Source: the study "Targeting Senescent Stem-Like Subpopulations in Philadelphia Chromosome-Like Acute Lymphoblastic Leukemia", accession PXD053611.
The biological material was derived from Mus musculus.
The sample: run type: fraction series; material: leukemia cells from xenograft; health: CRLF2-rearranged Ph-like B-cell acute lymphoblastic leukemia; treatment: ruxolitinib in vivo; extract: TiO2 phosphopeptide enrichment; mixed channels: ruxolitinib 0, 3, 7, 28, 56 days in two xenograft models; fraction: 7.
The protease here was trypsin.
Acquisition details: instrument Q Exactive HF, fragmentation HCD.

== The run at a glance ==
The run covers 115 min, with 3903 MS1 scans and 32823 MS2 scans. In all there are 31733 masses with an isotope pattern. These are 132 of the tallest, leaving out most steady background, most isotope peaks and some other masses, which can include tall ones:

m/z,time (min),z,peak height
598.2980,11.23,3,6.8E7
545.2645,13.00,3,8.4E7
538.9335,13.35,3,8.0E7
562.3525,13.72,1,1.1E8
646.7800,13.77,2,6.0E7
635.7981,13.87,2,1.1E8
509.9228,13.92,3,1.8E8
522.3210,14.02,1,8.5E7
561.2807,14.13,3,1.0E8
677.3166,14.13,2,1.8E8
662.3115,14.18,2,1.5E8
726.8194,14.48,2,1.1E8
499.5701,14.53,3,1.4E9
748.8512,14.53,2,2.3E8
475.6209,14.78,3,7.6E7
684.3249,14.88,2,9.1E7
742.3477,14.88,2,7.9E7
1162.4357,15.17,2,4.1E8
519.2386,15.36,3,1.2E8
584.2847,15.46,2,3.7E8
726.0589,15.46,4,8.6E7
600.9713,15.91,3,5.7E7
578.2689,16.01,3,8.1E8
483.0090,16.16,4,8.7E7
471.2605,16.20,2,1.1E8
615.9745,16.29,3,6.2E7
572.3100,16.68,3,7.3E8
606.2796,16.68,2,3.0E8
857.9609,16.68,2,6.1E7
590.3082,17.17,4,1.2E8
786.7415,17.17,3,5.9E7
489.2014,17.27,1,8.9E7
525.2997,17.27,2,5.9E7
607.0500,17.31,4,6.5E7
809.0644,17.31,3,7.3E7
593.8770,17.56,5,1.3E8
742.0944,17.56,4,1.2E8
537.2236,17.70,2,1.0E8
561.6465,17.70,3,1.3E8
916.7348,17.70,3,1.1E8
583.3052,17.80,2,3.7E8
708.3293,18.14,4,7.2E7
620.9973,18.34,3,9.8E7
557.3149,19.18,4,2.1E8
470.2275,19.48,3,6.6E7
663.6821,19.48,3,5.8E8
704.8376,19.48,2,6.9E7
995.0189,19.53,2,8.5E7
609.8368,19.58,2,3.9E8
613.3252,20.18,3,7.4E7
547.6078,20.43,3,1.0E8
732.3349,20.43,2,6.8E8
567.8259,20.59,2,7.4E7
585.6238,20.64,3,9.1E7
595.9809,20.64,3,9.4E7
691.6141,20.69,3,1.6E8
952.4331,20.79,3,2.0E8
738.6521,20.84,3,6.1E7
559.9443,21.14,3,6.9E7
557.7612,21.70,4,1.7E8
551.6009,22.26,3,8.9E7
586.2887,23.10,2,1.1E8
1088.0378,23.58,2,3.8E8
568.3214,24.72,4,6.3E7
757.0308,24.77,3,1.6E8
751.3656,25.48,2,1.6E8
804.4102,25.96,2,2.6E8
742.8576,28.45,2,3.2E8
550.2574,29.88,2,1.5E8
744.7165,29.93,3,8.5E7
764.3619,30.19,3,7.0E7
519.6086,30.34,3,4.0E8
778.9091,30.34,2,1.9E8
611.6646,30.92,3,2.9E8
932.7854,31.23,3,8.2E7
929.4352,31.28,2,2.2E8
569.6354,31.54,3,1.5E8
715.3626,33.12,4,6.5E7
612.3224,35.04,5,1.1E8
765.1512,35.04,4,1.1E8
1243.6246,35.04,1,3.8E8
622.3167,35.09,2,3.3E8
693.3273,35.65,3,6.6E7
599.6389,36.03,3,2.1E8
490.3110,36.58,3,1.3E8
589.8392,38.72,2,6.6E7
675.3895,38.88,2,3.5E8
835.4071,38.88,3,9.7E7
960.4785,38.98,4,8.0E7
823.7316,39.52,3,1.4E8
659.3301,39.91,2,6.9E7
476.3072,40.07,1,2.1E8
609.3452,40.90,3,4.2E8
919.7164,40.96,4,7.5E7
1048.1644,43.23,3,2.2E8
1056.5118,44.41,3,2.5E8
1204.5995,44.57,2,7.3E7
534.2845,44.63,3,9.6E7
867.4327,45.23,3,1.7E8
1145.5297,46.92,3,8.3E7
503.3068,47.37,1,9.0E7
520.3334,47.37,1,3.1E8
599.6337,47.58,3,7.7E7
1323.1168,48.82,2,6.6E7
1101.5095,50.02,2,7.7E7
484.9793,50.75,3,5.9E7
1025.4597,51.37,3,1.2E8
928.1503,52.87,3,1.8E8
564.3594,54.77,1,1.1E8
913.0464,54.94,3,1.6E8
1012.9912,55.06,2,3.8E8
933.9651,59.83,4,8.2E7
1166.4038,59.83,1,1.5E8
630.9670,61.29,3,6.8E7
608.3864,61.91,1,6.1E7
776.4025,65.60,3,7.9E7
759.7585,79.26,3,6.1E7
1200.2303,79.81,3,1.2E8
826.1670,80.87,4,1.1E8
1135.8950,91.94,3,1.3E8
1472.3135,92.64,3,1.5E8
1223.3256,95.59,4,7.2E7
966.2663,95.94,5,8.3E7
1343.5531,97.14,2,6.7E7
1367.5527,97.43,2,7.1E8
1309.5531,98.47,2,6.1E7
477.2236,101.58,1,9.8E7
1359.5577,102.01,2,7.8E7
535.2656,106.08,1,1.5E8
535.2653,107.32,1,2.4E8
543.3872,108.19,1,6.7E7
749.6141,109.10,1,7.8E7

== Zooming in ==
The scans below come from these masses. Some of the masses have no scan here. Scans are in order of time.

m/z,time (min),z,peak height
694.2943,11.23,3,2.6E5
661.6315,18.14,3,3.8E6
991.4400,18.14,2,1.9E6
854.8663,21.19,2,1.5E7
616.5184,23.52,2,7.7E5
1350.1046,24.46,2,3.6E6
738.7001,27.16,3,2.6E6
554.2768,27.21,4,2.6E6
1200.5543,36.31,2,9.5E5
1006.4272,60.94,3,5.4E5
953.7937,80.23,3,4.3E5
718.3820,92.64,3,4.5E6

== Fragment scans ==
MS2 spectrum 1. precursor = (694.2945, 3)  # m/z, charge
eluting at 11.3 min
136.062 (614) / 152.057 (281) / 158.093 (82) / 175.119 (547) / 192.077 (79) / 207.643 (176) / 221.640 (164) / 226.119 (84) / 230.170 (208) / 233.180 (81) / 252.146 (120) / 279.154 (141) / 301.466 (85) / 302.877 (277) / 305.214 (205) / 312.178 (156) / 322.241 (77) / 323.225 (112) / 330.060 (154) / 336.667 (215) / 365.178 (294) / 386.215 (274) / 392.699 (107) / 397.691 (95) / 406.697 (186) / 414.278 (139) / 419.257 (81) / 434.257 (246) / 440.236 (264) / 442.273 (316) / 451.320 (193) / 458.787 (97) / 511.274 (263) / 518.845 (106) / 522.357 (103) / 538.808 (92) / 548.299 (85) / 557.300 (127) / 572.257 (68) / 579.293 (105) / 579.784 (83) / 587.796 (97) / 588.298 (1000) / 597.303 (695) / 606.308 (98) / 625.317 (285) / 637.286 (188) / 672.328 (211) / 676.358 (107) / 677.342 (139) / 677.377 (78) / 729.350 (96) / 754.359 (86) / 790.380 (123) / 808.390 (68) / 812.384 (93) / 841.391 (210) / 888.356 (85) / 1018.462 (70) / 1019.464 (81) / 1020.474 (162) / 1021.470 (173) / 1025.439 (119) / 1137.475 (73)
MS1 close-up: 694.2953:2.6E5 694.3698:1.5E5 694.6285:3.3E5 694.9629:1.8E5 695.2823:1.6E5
Peptide call: (+304.21)-HDDGT(+79.97)QSDSENAGAHR, weak; else (+304.21)-HDDGTQS(+79.97)DSENAGAHR, very weak
Too few site-determining ions to place the modification firmly.
Fragment assignments under the best match: y1-NH3 158.093 | y1 175.119 | b1²⁺ 221.640 | b2²⁺ 279.154 | intact tag 305.214 | y2 312.178 | b3²⁺ 336.667 | b4²⁺ 365.178 | b5-H3PO4²⁺ 406.697 | a1 414.278 | y4 440.236 | b1 442.273 | y5 511.274 | b2 557.300 | y6 625.317 | b3 672.328 | b4 729.350 | y7 754.359 | b5-H3PO4 812.384 | y8 841.391 | y10-H2O 1025.439

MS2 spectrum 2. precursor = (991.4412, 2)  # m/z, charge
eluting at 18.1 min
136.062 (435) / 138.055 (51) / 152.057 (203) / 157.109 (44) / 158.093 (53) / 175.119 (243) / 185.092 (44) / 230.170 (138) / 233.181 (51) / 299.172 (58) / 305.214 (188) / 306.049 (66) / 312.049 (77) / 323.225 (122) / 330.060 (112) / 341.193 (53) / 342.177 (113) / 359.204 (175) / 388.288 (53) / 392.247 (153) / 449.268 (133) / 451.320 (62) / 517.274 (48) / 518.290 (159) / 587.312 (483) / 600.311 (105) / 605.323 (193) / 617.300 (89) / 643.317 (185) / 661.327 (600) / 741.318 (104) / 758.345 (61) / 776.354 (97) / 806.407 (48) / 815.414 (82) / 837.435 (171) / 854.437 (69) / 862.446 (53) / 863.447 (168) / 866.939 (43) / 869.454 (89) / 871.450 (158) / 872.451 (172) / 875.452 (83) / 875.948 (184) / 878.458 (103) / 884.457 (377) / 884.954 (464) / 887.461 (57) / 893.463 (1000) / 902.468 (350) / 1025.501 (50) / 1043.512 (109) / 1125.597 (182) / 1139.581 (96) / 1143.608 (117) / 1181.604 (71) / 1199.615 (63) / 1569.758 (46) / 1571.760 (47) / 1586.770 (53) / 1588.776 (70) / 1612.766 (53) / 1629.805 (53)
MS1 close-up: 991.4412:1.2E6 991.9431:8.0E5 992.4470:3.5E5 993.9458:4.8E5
Peptide call: (+304.21)-SGS(+79.97)S(+79.97)PGLRDGSGTPSR, moderate; else (+304.21)-SGSS(+79.97)PGLRDGS(+79.97)GTPSR, very weak; else (+304.21)-SGS(+79.97)SPGLRDGS(+79.97)GTPSR, very weak
Too few site-determining ions to place the modification firmly.
Fragment assignments under the best match: y1-H2O 157.109 | y1-NH3 158.093 | y1 175.119 | intact tag 305.214 | y3-H2O 341.193 | y3-NH3 342.177 | y3 359.204 | b1 392.247 | b2 449.268 | y5 517.274 | b3-H3PO4 518.290 | y12²⁺ 600.311 | y7-H2O 643.317 | y7 661.327 | y8-H2O 758.345 | y8 776.354 | y12-H2O 1181.604 | y12 1199.615

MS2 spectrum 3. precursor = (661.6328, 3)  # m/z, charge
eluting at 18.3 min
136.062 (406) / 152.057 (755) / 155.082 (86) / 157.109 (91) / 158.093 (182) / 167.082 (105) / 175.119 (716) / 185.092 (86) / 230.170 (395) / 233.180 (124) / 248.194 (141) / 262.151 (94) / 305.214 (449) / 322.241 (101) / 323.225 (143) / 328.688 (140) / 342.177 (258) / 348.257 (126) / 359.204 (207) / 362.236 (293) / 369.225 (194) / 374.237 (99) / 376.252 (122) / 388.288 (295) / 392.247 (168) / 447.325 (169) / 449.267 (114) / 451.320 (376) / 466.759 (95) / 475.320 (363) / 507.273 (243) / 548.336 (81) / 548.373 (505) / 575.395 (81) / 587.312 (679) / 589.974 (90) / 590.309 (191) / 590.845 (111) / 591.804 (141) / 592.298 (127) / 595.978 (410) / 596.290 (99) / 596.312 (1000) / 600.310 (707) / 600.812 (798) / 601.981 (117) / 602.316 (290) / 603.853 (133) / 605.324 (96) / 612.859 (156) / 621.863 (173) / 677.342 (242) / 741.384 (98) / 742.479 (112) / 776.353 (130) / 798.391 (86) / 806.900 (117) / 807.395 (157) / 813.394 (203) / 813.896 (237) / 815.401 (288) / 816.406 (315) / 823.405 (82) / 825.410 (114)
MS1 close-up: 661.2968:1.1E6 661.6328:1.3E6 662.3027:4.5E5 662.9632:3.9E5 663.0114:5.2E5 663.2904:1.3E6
Peptide call: (+304.21)-SGS(+79.97)S(+79.97)PGLRDGSGTPSR via the M+1 peak, moderate
Fragment assignments: y1-H2O 157.109 | y1-NH3 158.093 | y1 175.119 | y2 262.151 | intact tag 305.214 | y3-NH3 342.177 | y3 359.204 | b1 392.247 | b2 449.267 | y12²⁺ 600.310 | y12²⁺ isotope 600.812 | y8 776.353

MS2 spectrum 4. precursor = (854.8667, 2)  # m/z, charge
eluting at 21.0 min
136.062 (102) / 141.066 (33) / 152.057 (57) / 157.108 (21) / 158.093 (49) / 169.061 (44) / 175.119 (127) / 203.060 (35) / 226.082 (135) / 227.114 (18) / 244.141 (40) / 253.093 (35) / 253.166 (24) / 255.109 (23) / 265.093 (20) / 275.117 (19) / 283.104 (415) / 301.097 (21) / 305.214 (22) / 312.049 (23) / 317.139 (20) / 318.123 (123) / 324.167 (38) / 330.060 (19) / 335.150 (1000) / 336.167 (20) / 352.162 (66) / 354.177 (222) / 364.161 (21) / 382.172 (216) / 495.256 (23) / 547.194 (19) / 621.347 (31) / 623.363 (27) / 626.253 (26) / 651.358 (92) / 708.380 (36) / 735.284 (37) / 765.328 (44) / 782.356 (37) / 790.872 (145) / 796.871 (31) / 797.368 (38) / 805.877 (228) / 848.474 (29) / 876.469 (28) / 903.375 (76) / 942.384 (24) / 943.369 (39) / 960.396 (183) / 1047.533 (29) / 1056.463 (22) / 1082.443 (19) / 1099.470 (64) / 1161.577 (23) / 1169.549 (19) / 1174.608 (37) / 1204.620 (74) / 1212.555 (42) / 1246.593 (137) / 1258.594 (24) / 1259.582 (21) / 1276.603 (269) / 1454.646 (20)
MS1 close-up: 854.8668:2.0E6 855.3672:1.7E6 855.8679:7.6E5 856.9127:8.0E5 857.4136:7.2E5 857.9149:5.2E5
Peptide call: (+42.01)-S(+79.97)GGGVIRGPAGNNDC(+57.02)R, very strong
Fragment assignments: y1-H2O 157.108 | y1-NH3 158.093 | b2-H3PO4 169.061 | y1 175.119 | b3-H3PO4 226.082 | b4-H3PO4 283.104 | y2-H2O 317.139 | y2-NH3 318.123 | y2 335.150 | b5-H3PO4 382.172 | b6-H3PO4 495.256 | y4-NH3 547.194 | b7-H3PO4 651.358 | b8-H3PO4 708.380 | y6 735.284 | parent-H3PO4²⁺ 805.877 | b10-H3PO4 876.469 | y8 903.375 | y9-H2O 942.384 | y9-NH3 943.369 | y9 960.396 | b12-H3PO4 1047.533 | y10-NH3 1099.470 | b13-H3PO4 1161.577 | y11-NH3 1212.555 | b14-H3PO4 1276.603

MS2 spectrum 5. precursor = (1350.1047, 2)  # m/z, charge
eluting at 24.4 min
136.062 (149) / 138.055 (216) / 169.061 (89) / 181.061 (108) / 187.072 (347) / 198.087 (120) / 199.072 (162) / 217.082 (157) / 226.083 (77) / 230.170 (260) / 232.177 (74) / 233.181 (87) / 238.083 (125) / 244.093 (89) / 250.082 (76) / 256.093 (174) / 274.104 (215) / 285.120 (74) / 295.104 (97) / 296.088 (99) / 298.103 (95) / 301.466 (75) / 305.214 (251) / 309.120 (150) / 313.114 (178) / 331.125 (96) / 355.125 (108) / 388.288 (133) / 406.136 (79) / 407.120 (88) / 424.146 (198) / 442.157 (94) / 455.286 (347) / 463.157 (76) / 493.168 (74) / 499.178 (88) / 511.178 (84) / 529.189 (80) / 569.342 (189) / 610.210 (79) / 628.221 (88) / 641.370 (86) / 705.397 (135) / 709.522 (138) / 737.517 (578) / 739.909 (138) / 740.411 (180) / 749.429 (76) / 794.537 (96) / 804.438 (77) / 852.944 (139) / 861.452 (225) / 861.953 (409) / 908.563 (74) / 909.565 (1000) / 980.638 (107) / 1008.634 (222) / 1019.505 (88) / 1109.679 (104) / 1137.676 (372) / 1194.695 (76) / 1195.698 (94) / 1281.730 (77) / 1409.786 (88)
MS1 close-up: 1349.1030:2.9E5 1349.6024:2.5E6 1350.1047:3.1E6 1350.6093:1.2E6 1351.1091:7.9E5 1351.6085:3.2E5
Peptide call: (+304.21)-K(+304.21)GDVEGSQS(+79.97)QDEGEGSGESE, strong
Fragment assignments: y2-H2O 217.082 | GEG-H2O internal 226.083 | GEG internal 244.093 | EGS-H2O internal 256.093 | EGS internal 274.104 | intact tag 305.214 | GEGS internal 331.125 | a1 709.522 | b1 737.517 | b2 794.537 | b11-H3PO4²⁺ 861.452 | b11-H3PO4²⁺ isotope 861.953 | b3 909.565 | a4 980.638 | b4 1008.634 | a5 1109.679 | b5 1137.676 | b6 1194.695 | b6 isotope 1195.698 | b7 1281.730 | b8 1409.786

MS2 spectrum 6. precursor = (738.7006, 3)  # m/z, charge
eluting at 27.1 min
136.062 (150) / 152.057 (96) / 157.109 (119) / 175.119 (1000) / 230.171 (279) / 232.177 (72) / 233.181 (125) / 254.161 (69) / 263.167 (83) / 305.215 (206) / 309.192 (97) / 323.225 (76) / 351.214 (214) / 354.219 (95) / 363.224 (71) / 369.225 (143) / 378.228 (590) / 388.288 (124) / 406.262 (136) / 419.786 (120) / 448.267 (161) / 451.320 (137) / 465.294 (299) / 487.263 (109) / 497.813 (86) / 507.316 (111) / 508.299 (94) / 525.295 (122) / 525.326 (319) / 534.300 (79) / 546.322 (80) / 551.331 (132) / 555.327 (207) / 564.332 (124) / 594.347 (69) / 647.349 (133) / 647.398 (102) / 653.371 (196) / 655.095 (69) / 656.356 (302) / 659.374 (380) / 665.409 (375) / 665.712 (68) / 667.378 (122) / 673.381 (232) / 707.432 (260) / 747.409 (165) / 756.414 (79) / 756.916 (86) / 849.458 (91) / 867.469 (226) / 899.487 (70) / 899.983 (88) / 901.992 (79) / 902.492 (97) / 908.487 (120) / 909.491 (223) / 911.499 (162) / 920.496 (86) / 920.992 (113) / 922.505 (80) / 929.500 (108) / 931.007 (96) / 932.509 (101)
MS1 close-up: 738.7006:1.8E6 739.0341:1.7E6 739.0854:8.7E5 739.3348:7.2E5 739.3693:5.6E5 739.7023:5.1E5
Peptide call: (+304.21)-TK(+304.21)SS(+79.97)DSDLS(+79.97)PPRR, moderate; else (+304.21)-TK(+304.21)S(+79.97)SDSDLS(+79.97)PPRR, very weak
Too few site-determining ions to place the modification firmly.
Fragment assignments under the best match: y1-H2O 157.109 | y1 175.119 | y4²⁺ 263.167 | intact tag 305.215 | PPR internal 351.214 | y6-H3PO4²⁺ 354.219 | b1 406.262 | b2²⁺ 419.786 | b4-H3PO4²⁺ 497.813 | y4-H2O 507.316 | y4-NH3 508.299 | y4 525.326 | b5-H3PO4²⁺ 555.327 | y5-H3PO4 594.347 | b7-H3PO4²⁺ 656.356 | y6-H3PO4 707.432 | y8-H3PO4 909.491

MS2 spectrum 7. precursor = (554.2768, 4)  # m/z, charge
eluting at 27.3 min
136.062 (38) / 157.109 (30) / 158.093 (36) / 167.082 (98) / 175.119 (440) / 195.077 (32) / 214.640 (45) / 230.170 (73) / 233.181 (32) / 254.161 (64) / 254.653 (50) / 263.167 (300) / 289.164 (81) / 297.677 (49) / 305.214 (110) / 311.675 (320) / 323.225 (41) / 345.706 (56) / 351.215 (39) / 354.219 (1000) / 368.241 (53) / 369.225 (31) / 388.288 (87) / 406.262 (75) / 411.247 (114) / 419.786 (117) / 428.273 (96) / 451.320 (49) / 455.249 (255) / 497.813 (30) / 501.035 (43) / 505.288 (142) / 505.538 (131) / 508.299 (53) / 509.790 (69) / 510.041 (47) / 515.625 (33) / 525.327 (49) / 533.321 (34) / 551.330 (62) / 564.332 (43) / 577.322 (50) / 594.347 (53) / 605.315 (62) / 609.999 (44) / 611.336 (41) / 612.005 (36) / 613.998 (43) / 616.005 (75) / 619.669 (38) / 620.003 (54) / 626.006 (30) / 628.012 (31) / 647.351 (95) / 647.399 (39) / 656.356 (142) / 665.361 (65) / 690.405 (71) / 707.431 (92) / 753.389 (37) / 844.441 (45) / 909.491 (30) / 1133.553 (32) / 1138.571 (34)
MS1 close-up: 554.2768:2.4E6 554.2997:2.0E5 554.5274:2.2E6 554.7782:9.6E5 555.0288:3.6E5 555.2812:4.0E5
Peptide call: (+304.21)-TK(+304.21)S(+79.97)SDSDLS(+79.97)PPRR, weak; else (+304.21)-TK(+304.21)SS(+79.97)DSDLS(+79.97)PPRR, weak
Too few site-determining ions to place the modification firmly.
Fragment assignments under the best match: y1-H2O 157.109 | y1-NH3 158.093 | y1 175.119 | y3²⁺ 214.640 | PR internal 254.161 | y4-NH3²⁺ 254.653 | y4²⁺ 263.167 | y5-H3PO4²⁺ 297.677 | intact tag 305.214 | PPR internal 351.215 | y6-H3PO4²⁺ 354.219 | b1 406.262 | y3-NH3 411.247 | b2²⁺ 419.786 | y3 428.273 | y8-H3PO4²⁺ 455.249 | b4-H3PO4²⁺ 497.813 | y4-NH3 508.299 | y4 525.327 | y5-H3PO4 594.347 | b7-H3PO4²⁺ 656.356 | y6-H3PO4 707.431 | y8-H3PO4 909.491

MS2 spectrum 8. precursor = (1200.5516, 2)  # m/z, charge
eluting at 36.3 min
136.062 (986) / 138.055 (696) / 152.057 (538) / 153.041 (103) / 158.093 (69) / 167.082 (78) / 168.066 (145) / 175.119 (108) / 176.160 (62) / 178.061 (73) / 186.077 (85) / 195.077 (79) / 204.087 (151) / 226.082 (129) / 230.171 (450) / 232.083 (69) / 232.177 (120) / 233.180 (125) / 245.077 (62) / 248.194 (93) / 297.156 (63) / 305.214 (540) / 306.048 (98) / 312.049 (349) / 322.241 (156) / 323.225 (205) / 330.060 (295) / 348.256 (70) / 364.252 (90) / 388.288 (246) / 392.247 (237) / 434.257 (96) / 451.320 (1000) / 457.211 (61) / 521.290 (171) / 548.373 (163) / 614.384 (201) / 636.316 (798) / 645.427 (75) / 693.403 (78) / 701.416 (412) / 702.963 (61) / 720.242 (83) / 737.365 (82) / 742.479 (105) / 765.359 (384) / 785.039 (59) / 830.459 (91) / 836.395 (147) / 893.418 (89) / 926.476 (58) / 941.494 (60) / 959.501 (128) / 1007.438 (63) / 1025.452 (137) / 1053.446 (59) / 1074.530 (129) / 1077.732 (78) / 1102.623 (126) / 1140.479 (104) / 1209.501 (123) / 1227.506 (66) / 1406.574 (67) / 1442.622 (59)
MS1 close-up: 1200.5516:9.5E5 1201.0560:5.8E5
Peptide call: (+304.21)-SEDEAGC(+57.02)SSVDEESYK(+304.21), very strong
Fragment assignments: intact tag 305.214 | a1 364.252 | b1 392.247 | y1 451.320 | b2 521.290 | y2 614.384 | b3 636.316 | y3 701.416 | a4 737.365 | b4 765.359 | y4 830.459 | b5 836.395 | b6 893.418 | y5-H2O 941.494 | y5 959.501 | a7 1025.452 | b7 1053.446 | y6 1074.530 | b8 1140.479 | b9-H2O 1209.501 | b9 1227.506

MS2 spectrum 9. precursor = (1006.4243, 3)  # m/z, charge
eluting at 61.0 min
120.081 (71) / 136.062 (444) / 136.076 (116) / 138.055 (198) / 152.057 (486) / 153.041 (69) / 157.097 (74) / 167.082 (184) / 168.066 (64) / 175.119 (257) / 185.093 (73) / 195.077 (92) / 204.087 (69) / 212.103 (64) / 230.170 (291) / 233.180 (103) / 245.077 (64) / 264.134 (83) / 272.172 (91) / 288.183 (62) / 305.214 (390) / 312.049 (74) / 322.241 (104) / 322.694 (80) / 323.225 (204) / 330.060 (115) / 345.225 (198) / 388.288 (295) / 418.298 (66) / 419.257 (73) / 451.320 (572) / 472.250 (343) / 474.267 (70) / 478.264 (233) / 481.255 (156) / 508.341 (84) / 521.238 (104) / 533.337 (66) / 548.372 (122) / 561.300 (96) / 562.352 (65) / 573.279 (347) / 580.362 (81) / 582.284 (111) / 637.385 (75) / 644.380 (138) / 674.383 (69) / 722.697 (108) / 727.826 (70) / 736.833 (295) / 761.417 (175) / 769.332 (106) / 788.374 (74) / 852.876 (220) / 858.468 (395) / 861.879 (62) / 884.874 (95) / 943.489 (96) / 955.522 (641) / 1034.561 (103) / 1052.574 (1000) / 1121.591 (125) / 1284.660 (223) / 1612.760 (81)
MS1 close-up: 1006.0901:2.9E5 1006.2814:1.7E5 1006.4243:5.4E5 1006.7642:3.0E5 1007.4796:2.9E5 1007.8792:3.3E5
Peptide call: (+304.21)-NRS(+79.97)PSDSDM(+15.99)EDYS(+79.97)PPPSLSEVAR via the M+1 peak, very strong
Fragment assignments: immonium Y 136.076 | PS-CO internal 157.097 | PS-H2O internal 167.082 | y1 175.119 | PS internal 185.093 | ED internal 245.077 | b2²⁺ 288.183 | intact tag 305.214 | b3-H3PO4²⁺ 322.694 | y3 345.225 | b1 419.257 | b6-H3PO4²⁺ 472.250 | y4 474.267 | y9²⁺ 478.264 | b6²⁺ 521.238 | y5 561.300 | b8-H3PO4²⁺ 573.279 | b3-H3PO4 644.380 | y6 674.383 | y7 761.417 | y8 858.468 | b6-H3PO4 943.489 | y9 955.522 | y10-H2O 1034.561 | y10 1052.574 | y11-H3PO4 1121.591 | y12-H3PO4 1284.660

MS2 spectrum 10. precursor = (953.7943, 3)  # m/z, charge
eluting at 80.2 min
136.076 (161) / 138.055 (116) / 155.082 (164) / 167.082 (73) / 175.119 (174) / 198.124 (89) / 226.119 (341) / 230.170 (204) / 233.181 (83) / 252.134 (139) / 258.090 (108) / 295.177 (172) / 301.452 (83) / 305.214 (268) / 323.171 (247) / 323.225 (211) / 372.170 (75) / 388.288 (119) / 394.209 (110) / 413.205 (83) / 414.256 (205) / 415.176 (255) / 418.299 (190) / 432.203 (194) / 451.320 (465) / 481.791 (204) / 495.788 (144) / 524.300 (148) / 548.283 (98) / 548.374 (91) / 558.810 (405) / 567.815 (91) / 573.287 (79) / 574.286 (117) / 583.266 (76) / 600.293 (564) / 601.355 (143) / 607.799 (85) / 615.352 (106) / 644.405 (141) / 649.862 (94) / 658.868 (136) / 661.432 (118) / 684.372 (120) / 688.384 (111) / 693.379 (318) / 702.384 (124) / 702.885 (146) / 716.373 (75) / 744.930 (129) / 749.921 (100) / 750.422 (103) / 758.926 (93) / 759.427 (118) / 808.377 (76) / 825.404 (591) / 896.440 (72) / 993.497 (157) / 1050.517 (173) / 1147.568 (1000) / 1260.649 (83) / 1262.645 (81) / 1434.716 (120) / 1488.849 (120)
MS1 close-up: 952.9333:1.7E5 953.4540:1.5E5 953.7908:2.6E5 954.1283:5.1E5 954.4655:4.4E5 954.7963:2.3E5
Peptide call: (+304.21)-LSRPS(+79.97)YGS(+79.97)ISSLPGPAPQPAPC(+57.02)R, strong; else (+304.21)-LSRPS(+79.97)YGSISS(+79.97)LPGPAPQPAPC(+57.02)R, very weak; else (+304.21)-LSRPS(+79.97)YGSIS(+79.97)SLPGPAPQPAPC(+57.02)R, very weak
Too few site-determining ions to place the modification firmly.
Fragment assignments under the best match: immonium Y 136.076 | PG internal 155.082 | y1 175.119 | PQ-CO internal 198.124 | PQ internal 226.119 | PGP internal 252.134 | PC(+57.02) internal 258.090 | intact tag 305.214 | PQP internal 323.171 | PAPQ internal 394.209 | y7²⁺ 413.205 | b5-H3PO4²⁺ 414.256 | y3-NH3 415.176 | b1 418.299 | y3 432.203 | b6-H3PO4²⁺ 495.788 | b7-H3PO4²⁺ 524.300 | PGPAPQ internal 548.283 | b7²⁺ 573.287 | y11²⁺ 574.286 | y5-NH3 583.266 | y5 600.293 | b8-H3PO4²⁺ 607.799 | b3-NH3 644.405 | b3 661.432 | y7-NH3 808.377 | y7 825.404 | y8 896.440 | y9 993.497 | y10 1050.517 | y11 1147.568 | y12 1260.649 | y14 1434.716

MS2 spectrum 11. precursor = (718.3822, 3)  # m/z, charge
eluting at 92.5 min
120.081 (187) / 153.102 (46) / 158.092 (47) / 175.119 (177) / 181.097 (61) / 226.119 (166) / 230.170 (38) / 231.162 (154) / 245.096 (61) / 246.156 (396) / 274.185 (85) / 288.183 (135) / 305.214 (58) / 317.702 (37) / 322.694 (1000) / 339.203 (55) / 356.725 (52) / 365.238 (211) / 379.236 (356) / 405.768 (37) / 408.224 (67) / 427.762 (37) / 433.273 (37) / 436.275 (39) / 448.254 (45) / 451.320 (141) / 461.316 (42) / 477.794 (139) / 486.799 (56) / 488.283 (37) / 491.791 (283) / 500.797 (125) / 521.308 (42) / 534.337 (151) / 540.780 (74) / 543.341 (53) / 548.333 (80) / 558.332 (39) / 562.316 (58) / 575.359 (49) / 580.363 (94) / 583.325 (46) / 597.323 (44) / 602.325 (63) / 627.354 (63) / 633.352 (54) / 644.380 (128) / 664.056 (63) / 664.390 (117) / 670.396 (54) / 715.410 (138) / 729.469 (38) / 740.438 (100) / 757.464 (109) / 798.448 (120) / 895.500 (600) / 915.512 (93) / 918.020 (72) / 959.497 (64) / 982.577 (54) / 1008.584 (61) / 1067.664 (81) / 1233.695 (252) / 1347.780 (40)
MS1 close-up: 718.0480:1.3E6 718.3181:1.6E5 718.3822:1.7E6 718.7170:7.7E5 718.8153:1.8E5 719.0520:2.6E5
Peptide call: none found

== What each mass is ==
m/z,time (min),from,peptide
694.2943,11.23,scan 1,(+304.21)-HDDGT(+79.97)QSDSENAGAHR (site uncertain)
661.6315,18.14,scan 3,(+304.21)-SGS(+79.97)S(+79.97)PGLRDGSGTPSR via the M+1 peak (uncertain)
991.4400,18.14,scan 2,(+304.21)-SGS(+79.97)S(+79.97)PGLRDGSGTPSR (site uncertain)
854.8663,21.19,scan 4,(+42.01)-S(+79.97)GGGVIRGPAGNNDC(+57.02)R
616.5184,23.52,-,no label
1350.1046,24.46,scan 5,(+304.21)-K(+304.21)GDVEGSQS(+79.97)QDEGEGSGESE
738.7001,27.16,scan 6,(+304.21)-TK(+304.21)SS(+79.97)DSDLS(+79.97)PPRR (site uncertain)
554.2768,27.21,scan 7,(+304.21)-TK(+304.21)S(+79.97)SDSDLS(+79.97)PPRR (site uncertain)
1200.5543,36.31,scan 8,(+304.21)-SEDEAGC(+57.02)SSVDEESYK(+304.21)
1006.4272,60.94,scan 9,(+304.21)-NRS(+79.97)PSDSDM(+15.99)EDYS(+79.97)PPPSLSEVAR via the M+1 peak
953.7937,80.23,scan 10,(+304.21)-LSRPS(+79.97)YGS(+79.97)ISSLPGPAPQPAPC(+57.02)R (site uncertain)
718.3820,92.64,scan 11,no label